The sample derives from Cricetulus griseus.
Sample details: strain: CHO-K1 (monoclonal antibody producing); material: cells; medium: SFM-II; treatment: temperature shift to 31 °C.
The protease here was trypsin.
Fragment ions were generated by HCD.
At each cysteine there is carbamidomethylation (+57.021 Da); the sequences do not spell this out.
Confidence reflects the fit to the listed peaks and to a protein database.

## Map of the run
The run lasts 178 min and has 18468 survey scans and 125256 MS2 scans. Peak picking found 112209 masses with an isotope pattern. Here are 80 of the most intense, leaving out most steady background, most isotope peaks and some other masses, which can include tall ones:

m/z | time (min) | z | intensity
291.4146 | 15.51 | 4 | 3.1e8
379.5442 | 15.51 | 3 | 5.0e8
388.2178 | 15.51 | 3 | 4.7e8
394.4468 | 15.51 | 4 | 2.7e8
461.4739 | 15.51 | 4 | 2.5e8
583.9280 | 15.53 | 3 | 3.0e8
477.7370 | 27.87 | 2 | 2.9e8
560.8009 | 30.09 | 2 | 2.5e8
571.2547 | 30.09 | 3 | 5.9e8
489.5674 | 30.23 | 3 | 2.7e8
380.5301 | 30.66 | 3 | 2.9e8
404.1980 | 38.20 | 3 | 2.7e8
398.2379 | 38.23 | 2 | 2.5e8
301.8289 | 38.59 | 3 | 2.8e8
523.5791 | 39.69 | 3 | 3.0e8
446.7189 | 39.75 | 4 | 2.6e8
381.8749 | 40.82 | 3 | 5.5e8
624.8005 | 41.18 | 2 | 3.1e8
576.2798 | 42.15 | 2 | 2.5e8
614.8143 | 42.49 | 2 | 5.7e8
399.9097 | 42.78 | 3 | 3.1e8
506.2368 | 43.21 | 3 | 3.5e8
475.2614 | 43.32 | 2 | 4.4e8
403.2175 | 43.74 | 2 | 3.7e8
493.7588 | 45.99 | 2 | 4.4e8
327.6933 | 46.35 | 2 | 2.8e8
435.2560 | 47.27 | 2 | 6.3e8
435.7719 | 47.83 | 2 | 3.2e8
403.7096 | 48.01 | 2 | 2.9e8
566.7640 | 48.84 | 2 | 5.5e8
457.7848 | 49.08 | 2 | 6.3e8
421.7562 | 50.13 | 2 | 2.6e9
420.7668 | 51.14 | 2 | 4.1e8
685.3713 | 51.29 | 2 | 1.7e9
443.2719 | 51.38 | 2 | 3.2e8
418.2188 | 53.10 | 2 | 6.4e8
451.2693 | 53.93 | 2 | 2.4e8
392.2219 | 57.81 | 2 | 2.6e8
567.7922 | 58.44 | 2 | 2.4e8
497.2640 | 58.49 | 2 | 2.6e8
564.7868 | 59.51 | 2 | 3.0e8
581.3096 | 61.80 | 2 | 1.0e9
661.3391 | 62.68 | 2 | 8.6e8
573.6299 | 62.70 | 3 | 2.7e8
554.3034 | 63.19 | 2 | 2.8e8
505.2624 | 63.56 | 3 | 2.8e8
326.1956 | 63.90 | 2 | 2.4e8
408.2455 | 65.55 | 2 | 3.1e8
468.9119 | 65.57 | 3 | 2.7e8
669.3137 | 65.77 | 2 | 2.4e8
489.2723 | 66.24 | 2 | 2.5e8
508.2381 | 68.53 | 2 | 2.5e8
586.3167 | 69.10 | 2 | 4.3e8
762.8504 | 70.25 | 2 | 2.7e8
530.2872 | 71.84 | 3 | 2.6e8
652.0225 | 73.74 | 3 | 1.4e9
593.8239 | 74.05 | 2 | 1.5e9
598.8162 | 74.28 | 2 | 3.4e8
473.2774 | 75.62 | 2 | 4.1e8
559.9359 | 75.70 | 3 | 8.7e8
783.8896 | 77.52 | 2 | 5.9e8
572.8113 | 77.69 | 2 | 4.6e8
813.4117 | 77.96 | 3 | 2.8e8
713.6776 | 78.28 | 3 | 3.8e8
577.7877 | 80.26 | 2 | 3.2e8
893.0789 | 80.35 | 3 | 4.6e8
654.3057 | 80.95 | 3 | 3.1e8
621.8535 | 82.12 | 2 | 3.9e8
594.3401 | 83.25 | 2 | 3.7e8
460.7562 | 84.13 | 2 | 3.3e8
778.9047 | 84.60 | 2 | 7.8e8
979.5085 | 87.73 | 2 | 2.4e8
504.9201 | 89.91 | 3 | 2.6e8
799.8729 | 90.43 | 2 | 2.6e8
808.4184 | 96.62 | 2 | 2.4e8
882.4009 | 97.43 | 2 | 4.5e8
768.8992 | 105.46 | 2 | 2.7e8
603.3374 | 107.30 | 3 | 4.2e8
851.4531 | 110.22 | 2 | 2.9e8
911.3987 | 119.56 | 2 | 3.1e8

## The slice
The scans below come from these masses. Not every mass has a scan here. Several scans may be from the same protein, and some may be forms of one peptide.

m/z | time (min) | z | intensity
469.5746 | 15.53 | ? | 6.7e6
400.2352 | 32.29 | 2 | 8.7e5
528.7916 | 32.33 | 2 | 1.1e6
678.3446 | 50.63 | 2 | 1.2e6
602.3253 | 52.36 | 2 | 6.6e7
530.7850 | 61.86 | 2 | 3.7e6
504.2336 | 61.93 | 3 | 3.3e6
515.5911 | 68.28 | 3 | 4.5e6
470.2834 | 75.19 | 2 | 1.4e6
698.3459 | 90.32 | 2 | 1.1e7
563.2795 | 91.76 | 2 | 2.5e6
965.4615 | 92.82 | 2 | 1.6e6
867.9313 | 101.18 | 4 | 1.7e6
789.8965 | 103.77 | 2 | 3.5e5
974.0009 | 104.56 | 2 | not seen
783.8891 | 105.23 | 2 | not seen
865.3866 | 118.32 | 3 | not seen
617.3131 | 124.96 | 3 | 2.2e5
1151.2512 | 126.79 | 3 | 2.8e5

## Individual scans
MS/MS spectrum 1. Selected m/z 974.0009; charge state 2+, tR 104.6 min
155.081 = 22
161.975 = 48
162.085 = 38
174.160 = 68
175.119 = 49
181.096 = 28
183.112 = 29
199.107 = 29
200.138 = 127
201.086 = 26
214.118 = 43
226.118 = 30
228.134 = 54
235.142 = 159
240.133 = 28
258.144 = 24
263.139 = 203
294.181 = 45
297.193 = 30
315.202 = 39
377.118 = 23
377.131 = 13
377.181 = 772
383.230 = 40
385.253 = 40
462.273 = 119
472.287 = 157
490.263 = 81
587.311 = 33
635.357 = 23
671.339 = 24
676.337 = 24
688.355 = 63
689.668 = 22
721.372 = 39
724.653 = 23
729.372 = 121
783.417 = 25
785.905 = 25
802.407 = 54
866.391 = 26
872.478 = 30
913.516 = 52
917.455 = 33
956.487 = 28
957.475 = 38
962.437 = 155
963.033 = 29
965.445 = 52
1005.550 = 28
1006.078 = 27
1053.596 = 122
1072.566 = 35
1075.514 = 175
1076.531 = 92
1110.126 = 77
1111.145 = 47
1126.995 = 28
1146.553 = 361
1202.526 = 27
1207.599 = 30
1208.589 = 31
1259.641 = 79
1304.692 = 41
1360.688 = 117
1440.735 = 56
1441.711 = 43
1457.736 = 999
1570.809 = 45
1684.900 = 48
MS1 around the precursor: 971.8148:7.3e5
Ion assignments: y1 175.119, y3 385.253, y4 472.287, y7 802.407, y8 962.437, y9 1075.514, y10 1146.553, y13 1457.736, y13++ 729.372, y14 1570.809, y14++ 785.905, b2 263.139, b3 377.181, b4 490.263, b5 587.311, b6 688.355, b8 872.478, b11 1259.641, b12 1360.688, y13-NH3 1440.735, b6-NH3 671.339, a2 235.142, a4 462.273, internal PT-H2O 181.096, internal PT 199.107, internal NL-CO 200.138, internal VN 214.118, internal NL 228.134, internal PTIA 383.230
Assignment: YVNLPTIALCNTDSPLR (secure)

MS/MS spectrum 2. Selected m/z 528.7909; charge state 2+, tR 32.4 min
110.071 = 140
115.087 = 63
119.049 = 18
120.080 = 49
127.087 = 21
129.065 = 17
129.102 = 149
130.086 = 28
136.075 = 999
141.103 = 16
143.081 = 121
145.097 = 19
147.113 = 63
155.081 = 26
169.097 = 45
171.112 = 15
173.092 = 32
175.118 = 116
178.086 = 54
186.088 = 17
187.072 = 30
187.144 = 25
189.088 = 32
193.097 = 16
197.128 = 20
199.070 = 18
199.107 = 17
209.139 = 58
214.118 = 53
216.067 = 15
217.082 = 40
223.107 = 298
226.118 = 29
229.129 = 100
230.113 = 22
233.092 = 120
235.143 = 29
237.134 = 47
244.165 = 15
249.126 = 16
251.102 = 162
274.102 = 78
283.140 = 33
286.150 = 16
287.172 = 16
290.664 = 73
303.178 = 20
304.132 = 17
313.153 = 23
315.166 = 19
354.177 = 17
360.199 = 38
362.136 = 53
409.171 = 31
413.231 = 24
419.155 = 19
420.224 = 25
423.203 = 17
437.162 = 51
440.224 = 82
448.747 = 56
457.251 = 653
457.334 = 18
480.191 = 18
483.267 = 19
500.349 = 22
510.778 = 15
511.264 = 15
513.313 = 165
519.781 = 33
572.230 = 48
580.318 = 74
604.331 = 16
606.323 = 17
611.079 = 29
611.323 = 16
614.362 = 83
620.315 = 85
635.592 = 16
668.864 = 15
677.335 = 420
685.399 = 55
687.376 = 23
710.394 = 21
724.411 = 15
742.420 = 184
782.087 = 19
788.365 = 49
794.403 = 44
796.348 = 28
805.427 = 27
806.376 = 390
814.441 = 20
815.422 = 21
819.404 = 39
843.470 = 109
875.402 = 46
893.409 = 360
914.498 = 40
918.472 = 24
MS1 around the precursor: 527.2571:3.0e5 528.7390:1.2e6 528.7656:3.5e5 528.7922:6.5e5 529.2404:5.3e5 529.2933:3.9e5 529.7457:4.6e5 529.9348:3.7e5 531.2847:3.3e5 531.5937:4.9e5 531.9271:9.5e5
Ion assignments: y1 175.118, y3 303.178, y5 513.313, y6 614.362, y7 685.399, y8 742.420, y9 843.470, y10 914.498, b2 143.081, b3 214.118, b4 315.166, y3-NH3 286.150, y8-H2O 724.411, y9-H2O++ 413.231, y10-H2O++ 448.747, b5-H2O 354.177, a2 115.087, a4 287.172
Assignment: AAATGATPIAGR (secure)

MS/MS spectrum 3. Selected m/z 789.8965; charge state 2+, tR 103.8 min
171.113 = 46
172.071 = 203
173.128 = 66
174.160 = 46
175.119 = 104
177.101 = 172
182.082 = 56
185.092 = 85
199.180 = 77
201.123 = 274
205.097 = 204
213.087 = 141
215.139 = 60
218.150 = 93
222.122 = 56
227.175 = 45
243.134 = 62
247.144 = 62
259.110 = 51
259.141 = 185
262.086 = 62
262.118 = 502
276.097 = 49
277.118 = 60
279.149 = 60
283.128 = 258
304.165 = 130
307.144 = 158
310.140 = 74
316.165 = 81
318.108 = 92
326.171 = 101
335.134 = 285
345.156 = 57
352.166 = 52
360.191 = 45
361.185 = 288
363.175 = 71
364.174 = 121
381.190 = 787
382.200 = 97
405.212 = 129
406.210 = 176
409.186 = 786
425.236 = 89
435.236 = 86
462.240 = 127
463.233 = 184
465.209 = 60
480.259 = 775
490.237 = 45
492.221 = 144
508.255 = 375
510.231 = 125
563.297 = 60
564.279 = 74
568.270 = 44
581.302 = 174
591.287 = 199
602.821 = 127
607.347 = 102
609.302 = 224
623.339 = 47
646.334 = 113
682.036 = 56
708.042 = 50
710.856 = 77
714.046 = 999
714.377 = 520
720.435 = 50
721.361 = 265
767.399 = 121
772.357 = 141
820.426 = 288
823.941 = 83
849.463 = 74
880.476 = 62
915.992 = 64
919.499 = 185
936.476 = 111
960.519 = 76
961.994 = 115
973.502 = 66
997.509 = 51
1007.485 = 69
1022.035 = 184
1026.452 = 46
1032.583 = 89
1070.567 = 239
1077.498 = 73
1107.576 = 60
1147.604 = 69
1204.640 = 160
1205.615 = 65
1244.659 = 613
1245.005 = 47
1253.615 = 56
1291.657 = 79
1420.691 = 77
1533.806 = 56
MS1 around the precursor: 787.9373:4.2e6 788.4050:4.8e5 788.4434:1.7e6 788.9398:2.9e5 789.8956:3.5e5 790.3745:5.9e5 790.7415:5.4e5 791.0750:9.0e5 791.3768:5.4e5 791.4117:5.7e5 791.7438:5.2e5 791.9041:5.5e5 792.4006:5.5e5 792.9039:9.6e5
Ion assignments: y1 175.119, y7 721.361, y7++ 361.185, y8 820.426, y9 919.499, y10 1032.583, y11 1147.604, y12 1244.659, b2 172.071, b3 335.134, y6-H2O 646.334, b3-NH3 318.108
Assignment: NGYPDLVVGAFGVDR (secure)

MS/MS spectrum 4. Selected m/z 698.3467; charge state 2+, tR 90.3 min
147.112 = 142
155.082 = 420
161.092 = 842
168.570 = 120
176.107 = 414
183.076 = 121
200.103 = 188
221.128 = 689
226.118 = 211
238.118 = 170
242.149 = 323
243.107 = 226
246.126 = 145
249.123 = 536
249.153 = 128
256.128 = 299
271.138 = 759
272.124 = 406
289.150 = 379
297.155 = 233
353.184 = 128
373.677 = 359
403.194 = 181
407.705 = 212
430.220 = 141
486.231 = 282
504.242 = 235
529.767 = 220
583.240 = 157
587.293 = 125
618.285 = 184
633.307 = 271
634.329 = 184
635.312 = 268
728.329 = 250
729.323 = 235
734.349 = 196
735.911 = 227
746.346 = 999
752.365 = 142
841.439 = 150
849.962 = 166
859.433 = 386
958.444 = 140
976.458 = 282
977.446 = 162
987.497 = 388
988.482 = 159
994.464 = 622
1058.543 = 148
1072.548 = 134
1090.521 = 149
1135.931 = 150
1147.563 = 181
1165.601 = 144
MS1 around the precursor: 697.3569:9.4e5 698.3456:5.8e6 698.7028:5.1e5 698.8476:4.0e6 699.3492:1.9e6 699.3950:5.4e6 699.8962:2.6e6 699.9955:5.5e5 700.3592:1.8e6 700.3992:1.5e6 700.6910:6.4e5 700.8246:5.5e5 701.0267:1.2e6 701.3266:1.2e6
Ion assignments: y2 161.092, y3 289.150, y11 1147.563, b2 249.123, b4 403.194, b5 504.242, b7 752.365, b9 994.464, y3-H2O 271.138, y3-NH3 272.124, b5-H2O 486.231, b6-H2O 633.307, b7-H2O 734.349, b9-H2O 976.458, b9-NH3 977.446, b10-NH3 1090.521, a2 221.128, internal TPG-H2O 238.118, internal TPG 256.128, internal PGTFTN 618.285
Assignment: FTPGTFTNQIQAA (secure)

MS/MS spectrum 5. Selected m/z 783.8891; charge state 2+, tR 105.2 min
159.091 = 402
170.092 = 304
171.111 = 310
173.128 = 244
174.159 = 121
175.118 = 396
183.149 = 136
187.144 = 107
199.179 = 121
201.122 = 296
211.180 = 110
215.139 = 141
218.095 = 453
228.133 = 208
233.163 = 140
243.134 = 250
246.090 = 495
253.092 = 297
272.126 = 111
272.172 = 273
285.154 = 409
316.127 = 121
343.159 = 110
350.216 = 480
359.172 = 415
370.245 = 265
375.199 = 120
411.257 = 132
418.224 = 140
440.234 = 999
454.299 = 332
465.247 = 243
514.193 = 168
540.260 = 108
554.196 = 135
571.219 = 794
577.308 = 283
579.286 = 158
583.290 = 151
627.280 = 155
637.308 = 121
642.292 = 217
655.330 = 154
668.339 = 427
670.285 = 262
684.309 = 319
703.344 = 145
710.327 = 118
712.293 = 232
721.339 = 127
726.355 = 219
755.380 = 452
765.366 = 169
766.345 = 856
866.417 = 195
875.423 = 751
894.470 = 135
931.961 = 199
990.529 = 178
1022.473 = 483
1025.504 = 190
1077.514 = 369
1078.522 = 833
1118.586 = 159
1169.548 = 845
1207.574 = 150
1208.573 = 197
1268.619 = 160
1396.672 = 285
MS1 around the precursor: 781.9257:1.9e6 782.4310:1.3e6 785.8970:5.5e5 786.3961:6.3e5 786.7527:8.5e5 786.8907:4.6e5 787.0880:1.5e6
Ion assignments: y4 418.224, y8 875.423, y9 1022.473, y10 1169.548, y13 1396.672, y14++ 755.380, b2 171.111, b3 228.133, b4 285.154
Assignment: GIGGIFFDDLNSPSK (secure)

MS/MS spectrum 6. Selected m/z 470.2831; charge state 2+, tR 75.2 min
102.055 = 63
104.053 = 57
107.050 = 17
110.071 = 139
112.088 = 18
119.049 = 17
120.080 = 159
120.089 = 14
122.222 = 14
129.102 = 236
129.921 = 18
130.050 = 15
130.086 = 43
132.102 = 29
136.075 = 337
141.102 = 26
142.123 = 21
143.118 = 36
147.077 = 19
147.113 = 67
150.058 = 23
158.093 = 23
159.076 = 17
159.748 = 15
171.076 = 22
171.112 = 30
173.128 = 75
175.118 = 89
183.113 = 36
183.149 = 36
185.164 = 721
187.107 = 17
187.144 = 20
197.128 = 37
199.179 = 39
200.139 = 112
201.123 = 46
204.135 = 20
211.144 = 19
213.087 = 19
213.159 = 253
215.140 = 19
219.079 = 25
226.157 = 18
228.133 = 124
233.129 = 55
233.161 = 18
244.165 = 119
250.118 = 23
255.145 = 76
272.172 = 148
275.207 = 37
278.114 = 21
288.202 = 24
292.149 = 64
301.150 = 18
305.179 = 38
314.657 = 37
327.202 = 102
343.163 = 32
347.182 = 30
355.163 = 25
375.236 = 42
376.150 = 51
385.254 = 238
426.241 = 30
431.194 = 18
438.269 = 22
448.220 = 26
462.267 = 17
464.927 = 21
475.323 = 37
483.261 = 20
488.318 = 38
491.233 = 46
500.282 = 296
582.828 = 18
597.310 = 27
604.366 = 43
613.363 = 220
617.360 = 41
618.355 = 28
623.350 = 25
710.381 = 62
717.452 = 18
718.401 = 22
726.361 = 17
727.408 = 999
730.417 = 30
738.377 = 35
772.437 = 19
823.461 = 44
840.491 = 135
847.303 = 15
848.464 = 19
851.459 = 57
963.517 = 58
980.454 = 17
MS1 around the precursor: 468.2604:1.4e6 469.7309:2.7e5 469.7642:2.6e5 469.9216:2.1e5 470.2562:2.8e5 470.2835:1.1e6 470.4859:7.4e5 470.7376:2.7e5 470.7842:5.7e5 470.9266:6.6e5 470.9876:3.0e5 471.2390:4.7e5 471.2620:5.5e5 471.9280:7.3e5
Ion assignments: y1 175.118, y2 272.172, y3 385.254, y4 500.282, y5 613.363, y6 727.408, y7 840.491, b2 213.159, b3 327.202, y1-NH3 158.093, y2-NH3 255.145, y6-NH3 710.381, y7-NH3 823.461, a2 185.164, internal IP-CO 183.149, internal LN-CO 200.139, internal IP 211.144, internal LN 228.133, internal NID 343.163, immonium R-NH3 112.088
Assignment: VLNIDIPR (secure)
Probable second peptide in the scan: YKNYSPYDMLESIKK (4+, m/z 470.49): y1 147.113, y2 275.207, y4 475.323, y5 604.366, y6 717.452, y8 963.517

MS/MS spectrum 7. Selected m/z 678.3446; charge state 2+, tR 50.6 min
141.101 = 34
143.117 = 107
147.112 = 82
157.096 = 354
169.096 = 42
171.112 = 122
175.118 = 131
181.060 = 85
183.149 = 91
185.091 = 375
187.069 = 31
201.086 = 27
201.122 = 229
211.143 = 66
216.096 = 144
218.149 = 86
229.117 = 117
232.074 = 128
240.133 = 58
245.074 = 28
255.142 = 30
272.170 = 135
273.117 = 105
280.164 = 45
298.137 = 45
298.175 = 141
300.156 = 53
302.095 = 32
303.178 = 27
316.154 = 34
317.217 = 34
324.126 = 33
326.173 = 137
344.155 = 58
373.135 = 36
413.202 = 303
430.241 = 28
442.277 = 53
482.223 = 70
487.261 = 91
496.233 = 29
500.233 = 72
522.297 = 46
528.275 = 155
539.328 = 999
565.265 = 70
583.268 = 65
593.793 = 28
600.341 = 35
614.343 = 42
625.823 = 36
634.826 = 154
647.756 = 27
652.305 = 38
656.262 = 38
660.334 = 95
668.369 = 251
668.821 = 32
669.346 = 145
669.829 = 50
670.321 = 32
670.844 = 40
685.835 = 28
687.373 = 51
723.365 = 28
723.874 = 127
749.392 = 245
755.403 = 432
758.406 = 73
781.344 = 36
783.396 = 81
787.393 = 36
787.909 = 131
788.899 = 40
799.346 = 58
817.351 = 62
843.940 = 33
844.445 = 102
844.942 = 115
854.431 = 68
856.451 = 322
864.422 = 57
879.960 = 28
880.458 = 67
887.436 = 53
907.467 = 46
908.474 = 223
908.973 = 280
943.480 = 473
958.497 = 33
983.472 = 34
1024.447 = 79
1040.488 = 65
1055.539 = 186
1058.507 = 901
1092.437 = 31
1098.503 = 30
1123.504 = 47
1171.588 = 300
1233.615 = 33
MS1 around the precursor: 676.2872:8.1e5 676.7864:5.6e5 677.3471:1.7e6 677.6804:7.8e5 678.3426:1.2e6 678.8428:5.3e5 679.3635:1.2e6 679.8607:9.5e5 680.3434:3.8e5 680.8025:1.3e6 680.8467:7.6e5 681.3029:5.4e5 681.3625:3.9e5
Ion assignments: y1 175.118, y4 442.277, y5 539.328, y6 668.369, y7 755.403, y8 856.451, y9 943.480, y10 1058.507, y11 1171.588, y12++ 634.826, b2 185.091, b3 298.175, b4 413.202, b5 500.233, b8 817.351, y5-NH3 522.297, y6-NH3++ 326.173, y10-H2O 1040.488, y12-H2O++ 625.823, b3-H2O 280.164, b5-H2O 482.223, b6-H2O 583.268, b8-H2O 799.346, a2 157.096, precursor-NH3++ 669.829, internal PA-CO 141.101, internal AV-CO 143.117, internal PA 169.096, internal AV 171.112, internal PI-CO 183.149, internal ID-CO 201.122, internal PI 211.143, internal ID 229.117
Assignment: SPIDSTSEPPAVR (secure)

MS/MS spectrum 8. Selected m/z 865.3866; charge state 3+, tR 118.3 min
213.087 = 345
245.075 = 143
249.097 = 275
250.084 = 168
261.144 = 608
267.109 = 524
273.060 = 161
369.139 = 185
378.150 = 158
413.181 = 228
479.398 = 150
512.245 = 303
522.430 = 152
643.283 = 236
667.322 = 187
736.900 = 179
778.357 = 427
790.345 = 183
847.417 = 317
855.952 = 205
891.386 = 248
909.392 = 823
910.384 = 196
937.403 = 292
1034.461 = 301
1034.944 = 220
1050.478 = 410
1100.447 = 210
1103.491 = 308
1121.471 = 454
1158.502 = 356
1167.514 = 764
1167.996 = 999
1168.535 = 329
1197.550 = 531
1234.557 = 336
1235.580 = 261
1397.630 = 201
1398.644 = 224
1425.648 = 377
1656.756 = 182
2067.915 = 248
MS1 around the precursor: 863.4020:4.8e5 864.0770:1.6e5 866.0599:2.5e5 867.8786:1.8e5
Ion assignments: y2 261.144, y8 1050.478, y9 1197.550, b2 267.109, b6 778.357, b7 909.392, b9 1121.471, b10 1234.557, b11 1397.630, b18++ 1167.514, b2-H2O 249.097, b7-H2O 891.386, b18-H2O++ 1158.502, internal PD 213.087, internal PWE 413.181, b11 13C 1398.644
Assignment: EHPWEVMPDLYFYRDPEEIE (probable)

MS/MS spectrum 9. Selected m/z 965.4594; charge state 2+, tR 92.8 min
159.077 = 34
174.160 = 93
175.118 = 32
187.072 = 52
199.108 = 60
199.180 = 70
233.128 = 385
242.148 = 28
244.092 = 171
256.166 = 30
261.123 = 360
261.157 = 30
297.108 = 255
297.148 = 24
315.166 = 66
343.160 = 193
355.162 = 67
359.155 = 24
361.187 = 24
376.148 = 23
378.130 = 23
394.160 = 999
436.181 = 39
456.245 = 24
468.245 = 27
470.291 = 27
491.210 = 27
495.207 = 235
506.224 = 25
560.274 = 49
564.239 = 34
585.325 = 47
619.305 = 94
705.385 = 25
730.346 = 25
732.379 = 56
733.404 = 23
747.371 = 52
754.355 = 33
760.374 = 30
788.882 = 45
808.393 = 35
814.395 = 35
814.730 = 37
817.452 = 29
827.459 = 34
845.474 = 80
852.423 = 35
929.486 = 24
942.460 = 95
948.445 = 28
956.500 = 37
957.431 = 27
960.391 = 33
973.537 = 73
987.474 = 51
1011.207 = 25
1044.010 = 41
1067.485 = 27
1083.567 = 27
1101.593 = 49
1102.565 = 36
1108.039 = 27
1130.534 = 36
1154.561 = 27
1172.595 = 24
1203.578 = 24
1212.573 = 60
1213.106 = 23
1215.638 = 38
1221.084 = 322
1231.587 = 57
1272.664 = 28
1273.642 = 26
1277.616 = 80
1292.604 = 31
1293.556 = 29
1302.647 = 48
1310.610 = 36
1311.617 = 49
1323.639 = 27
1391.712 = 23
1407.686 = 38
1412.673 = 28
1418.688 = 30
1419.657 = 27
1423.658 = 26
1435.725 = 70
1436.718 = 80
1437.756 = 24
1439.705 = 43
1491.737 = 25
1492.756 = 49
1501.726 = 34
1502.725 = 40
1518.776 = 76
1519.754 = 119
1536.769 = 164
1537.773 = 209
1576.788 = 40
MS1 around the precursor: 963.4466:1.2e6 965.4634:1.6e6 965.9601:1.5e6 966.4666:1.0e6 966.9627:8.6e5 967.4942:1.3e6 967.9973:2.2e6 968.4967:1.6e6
Ion assignments: y2 297.108, y3 394.160, y4 495.207, b4 470.291, b5 585.325, b7 845.474, b8 973.537, b9 1101.593, b10 1215.638, b11 1272.664, b12 1435.725, b13 1536.769, y3-H2O 376.148, b7-H2O 827.459, b8-NH3 956.500, b12-NH3 1418.688, b13-H2O 1518.776, b13-NH3 1519.754, b13-NH3++ 760.374, a2 199.180, internal KDD 359.155, internal DDF 378.130, internal NGYT 436.181, internal DDFL 491.210, internal KDDF 506.224, b12 13C 1436.718, b13 13C 1537.773
Assignment: LIKDDFLQQNGYTPYD (secure)

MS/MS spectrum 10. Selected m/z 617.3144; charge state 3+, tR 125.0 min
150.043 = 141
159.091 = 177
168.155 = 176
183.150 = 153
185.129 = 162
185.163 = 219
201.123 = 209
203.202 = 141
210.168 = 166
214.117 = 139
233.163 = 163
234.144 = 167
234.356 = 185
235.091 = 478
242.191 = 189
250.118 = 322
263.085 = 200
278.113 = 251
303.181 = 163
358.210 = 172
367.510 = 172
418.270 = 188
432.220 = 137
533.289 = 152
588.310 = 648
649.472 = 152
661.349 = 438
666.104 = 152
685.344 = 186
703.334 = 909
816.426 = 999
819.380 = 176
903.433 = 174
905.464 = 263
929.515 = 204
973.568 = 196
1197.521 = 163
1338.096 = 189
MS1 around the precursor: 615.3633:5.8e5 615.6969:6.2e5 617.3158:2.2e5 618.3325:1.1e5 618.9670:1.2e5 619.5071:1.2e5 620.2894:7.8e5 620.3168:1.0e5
Ion assignments: y2 303.181, y3 432.220, y5 588.310, y6 703.334, y7 816.426, y8 929.515, b2 278.113, b8-H2O 903.433, a2 250.118, internal SL 201.123, internal VN 214.117
Assignment: NYESLVNTLLDGVEQR (probable)

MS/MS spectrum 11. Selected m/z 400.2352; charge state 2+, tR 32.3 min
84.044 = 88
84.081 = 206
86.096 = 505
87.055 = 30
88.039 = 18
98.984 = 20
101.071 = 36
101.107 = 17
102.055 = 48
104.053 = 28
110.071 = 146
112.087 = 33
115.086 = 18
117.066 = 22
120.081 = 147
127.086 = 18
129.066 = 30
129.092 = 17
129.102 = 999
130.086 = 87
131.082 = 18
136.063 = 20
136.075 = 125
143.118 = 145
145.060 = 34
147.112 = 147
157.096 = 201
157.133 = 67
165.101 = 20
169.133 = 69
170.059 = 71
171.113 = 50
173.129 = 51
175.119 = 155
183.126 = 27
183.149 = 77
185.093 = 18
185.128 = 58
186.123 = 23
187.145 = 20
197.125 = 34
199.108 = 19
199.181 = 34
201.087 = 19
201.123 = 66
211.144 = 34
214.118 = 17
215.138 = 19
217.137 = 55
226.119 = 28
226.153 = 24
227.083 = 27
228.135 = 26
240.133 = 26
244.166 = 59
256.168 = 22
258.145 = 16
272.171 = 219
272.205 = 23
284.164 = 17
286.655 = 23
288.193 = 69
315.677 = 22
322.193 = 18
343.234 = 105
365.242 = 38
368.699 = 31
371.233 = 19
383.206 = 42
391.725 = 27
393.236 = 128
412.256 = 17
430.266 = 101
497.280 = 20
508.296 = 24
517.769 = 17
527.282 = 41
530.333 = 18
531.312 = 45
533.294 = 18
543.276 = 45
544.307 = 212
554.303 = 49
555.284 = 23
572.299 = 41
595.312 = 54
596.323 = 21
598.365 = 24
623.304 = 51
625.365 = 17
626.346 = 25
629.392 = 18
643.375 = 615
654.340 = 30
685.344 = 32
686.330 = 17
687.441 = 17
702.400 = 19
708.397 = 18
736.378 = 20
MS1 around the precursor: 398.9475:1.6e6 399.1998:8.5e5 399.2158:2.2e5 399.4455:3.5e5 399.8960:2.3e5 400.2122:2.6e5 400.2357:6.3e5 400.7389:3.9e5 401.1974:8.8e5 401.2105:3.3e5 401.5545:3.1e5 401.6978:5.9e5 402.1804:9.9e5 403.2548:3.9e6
Ion assignments: y1 147.112, y3 343.234, y4 430.266, y5 544.307, y6 643.375, y6++ 322.193, b2 157.096, b3 256.168, b6 554.303, y1-NH3 130.086, y4-H2O 412.256, y5-NH3 527.282, y6-H2O 625.365, y6-NH3 626.346, a2 129.102, precursor-NH3++ 391.725, immonium K-NH3 84.081, immonium N 87.055, immonium K 101.107
Assignment: GVVNSPVK (secure)

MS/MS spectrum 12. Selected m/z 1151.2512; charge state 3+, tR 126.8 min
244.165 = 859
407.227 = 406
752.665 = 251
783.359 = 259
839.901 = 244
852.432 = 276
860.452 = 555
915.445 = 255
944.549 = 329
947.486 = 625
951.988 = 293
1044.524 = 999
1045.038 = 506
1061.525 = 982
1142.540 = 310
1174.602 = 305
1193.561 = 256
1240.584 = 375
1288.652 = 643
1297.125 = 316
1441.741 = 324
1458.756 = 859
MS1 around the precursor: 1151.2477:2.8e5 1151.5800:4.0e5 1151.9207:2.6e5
Ion assignments: y2 244.165, y3 407.227, y7 860.452, y8 947.486, y9 1061.525, y10 1174.602, y11 1288.652, y13 1458.756, y19++ 1045.038, b12 1193.561, b16++ 783.359, b17++ 839.901, y13-NH3 1441.741
Assignment: AAETDPGMVHLALGSDLTTLGLNLNSPENLYPK (probable)

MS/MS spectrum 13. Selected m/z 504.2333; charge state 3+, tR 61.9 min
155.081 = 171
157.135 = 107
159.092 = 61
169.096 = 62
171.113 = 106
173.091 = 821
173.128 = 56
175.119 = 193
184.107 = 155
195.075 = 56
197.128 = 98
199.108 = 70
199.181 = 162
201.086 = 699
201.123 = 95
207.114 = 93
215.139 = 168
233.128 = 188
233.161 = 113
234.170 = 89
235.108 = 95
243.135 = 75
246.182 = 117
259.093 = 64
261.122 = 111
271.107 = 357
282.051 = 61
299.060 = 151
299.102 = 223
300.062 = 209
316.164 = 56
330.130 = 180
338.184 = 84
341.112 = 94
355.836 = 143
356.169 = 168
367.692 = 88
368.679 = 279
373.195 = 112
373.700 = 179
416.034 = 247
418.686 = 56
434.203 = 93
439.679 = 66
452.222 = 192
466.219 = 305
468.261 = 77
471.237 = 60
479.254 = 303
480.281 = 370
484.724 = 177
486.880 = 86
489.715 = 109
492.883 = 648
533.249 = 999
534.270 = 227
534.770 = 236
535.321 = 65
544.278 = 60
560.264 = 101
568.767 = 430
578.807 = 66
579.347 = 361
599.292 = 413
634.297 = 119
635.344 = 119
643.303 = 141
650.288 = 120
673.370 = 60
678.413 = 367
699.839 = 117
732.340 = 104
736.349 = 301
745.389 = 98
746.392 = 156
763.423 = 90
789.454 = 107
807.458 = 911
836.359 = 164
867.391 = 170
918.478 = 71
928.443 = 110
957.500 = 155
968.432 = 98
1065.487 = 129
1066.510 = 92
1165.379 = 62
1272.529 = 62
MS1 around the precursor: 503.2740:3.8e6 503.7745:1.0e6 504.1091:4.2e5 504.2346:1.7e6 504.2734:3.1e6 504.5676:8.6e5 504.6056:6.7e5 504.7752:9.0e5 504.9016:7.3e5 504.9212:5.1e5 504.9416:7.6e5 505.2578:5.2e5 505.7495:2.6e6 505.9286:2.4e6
Ion assignments: y1 175.119, y2 338.184, y3 452.222, y4 599.292, y5 736.349, y5++ 368.679, y6 867.391, y6++ 434.203, y7 968.432, y7++ 484.724, y8 1065.487, y8++ 533.249, y9++ 568.767, y10++ 650.288, y11+++ 466.219, y9-NH3++ 560.264, b2-NH3 195.075, a2 184.107
Assignment: NPYAPTMHFNYR (secure)

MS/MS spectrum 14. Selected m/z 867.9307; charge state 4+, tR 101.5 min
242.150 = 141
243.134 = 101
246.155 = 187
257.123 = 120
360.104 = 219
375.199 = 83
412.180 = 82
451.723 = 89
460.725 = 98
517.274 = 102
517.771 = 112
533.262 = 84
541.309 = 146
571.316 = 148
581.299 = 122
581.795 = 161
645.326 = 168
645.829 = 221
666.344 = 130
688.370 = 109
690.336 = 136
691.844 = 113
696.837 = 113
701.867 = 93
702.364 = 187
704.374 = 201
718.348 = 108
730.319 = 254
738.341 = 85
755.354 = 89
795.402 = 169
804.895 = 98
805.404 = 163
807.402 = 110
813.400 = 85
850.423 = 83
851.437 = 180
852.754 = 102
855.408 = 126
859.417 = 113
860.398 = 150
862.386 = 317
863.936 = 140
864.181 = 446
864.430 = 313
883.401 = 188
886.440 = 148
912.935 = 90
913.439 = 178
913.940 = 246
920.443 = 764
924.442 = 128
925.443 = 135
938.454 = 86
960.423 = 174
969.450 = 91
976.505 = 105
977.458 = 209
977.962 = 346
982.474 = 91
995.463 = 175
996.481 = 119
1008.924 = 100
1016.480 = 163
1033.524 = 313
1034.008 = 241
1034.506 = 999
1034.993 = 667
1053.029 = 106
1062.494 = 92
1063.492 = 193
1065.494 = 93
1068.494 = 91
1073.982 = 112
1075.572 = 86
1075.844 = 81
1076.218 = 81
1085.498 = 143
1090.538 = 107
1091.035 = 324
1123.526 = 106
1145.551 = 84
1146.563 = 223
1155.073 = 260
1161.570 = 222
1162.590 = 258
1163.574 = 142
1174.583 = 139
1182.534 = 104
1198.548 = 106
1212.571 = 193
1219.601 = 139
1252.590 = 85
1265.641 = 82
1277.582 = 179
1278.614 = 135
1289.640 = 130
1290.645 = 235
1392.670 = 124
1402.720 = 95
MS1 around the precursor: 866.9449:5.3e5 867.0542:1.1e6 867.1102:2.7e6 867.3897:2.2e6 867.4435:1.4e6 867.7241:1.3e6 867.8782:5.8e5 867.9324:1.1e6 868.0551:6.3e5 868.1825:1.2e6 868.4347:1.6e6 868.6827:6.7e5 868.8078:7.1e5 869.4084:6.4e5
Ion assignments: none
Assignment: not identified

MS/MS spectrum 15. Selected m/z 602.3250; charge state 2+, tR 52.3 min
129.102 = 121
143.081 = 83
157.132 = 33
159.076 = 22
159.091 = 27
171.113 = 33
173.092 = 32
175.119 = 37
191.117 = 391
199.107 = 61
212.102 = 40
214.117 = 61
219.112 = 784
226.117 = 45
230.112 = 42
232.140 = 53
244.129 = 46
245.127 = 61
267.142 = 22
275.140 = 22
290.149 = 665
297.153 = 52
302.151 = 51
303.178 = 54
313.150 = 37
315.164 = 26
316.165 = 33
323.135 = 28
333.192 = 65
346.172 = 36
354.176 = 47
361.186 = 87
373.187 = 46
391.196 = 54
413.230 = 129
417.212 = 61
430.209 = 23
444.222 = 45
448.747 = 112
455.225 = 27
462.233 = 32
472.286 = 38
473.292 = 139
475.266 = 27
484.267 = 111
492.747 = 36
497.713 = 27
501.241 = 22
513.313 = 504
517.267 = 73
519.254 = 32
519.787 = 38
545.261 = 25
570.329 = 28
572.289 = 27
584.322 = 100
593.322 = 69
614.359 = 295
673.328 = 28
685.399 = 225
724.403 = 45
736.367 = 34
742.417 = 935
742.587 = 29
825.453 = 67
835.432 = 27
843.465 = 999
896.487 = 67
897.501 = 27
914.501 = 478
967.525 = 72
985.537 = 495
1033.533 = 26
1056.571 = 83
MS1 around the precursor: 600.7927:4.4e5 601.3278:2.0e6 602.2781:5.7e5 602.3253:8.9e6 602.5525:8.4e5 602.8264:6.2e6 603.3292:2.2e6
Compared with scan 2, the neutral mass is about 147.07 Da heavier. Shared peaks include scan 2's y1, y3, y5, y6, y7, y8, y9 and y10. Shifted by that mass: scan 2's b2 to 290.149 (b3 here), b3 to 361.186 (b4 here), b4 to 462.233 (b5 here).
Ion assignments: y1 175.119, y2 232.140, y3 303.178, y5 513.313, y6 614.359, y7 685.399, y8 742.417, y9 843.465, y10 914.501, y11 985.537, y12 1056.571, b2 219.112, b3 290.149, b4 361.186, b5 462.233, b6 519.254, y8-H2O 724.403, y9-H2O 825.453, y9-H2O++ 413.230, y10-H2O 896.487, y10-H2O++ 448.747, y11-H2O 967.525, y11-H2O++ 484.267, y12-H2O++ 519.787, b5-H2O 444.222, b6-H2O 501.241, b8-H2O 673.328, a2 191.117, a4 333.192, precursor-H2O++ 593.322, internal AA 143.081, internal TG 159.076, internal TP-CO 171.113, internal AT 173.092, internal TP 199.107, internal ATG-H2O 212.102, internal AAA 214.117, internal AAT-H2O 226.117, internal ATG 230.112, internal AAT 244.129, internal AAAT 315.164
Assignment: FAAATGATPIAGR (secure)

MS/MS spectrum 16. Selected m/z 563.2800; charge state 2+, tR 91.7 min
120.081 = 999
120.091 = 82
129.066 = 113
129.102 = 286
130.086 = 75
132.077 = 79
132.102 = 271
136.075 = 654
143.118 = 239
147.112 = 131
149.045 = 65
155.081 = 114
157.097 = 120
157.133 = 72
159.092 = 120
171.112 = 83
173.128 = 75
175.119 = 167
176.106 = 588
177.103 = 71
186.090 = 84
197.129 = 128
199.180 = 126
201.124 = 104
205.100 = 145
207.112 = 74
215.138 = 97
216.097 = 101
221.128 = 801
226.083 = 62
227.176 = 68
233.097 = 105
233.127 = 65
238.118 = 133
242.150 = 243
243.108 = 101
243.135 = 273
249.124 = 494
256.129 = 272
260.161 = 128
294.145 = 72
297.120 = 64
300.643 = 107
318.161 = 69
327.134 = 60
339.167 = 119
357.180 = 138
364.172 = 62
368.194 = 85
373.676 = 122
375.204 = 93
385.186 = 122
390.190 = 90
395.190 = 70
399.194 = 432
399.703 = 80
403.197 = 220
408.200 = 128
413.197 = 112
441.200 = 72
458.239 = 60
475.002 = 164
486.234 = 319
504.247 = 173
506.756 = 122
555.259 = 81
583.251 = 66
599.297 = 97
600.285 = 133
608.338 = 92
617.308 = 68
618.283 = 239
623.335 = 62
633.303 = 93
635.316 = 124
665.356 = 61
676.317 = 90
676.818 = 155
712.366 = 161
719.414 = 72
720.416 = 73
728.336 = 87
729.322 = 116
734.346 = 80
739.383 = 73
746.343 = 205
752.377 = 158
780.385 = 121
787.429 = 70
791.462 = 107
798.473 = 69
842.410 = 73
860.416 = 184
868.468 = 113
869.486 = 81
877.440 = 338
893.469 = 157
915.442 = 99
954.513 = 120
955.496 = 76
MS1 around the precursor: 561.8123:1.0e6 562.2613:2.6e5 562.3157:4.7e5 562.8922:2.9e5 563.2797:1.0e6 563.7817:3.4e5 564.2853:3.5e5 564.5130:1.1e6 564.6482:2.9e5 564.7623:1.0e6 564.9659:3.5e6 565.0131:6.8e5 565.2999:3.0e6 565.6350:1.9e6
Against scan 4, the neutral mass is about 270.13 Da lighter. Shared peaks include scan 4's b2, b4 and b5. Moved by the same mass: that scan's y11 to 877.440 (y8 here).
Ion assignments: y1 132.102, y2 260.161, y7 780.385, y8 877.440, b2 249.124, b4 403.197, b5 504.247, y2-H2O 242.150, y2-NH3 243.135, y3-NH3 357.180, y8-NH3 860.416, b4-H2O 385.186, b5-H2O 486.234, b6-H2O 633.303, b7-H2O 734.346, a2 221.128, a4 375.204, internal TPG-H2O 238.118, internal TPG 256.129, immonium F 120.081
Assignment: FTPGTFTNQI (secure)

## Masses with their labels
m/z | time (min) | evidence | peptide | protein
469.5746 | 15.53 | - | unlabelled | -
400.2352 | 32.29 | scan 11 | GVVNSPVK | Sec24c
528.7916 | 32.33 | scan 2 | AAATGATPIAGR | Rpsa
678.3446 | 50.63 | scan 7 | SPIDSTSEPPAVR | Sec24c
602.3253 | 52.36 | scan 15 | FAAATGATPIAGR | Rpsa
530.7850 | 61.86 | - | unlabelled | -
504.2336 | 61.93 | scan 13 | NPYAPTMHFNYR | Cpox
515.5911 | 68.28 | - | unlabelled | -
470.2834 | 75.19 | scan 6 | VLNIDIPR | Srbd1
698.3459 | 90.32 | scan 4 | FTPGTFTNQIQAA | Rpsa
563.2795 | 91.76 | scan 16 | FTPGTFTNQI | Rpsa
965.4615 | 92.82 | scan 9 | LIKDDFLQQNGYTPYD | Atp6v1a
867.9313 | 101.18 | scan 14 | unlabelled | -
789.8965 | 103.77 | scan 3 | NGYPDLVVGAFGVDR | Integrin alpha-V (G3HHR9)
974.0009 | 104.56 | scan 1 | YVNLPTIALCNTDSPLR | Rpsa
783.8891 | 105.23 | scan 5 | GIGGIFFDDLNSPSK | Cpox
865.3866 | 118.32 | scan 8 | EHPWEVMPDLYFYRDPEEIE | Rpsa
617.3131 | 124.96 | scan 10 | NYESLVNTLLDGVEQR | Psme4
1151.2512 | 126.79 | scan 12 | AAETDPGMVHLALGSDLTTLGLNLNSPENLYPK | CCR4-NOT transcription complex subunit 2 (A0A9J7F550)

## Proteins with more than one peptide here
- Scans 1, 2, 4, 8, 15 and 16: 6 peptides of Small ribosomal subunit protein uS2 (Rpsa, P38982). These scans cover residues 90-115, 139-155 and 192-211 of its 295 residues.
- Scans 5 and 13: 2 peptides of Oxygen-dependent coproporphyrinogen-III oxidase, mitochondrial (Cpox, A0A8C2M310). These scans cover residues 240-251 and 322-336 of its 443 residues.
- Scans 7 and 11: 2 peptides of Protein transport protein Sec24C (Sec24c, G3GWP1). These scans cover residues 859-866 and 958-970 of its 1095 residues.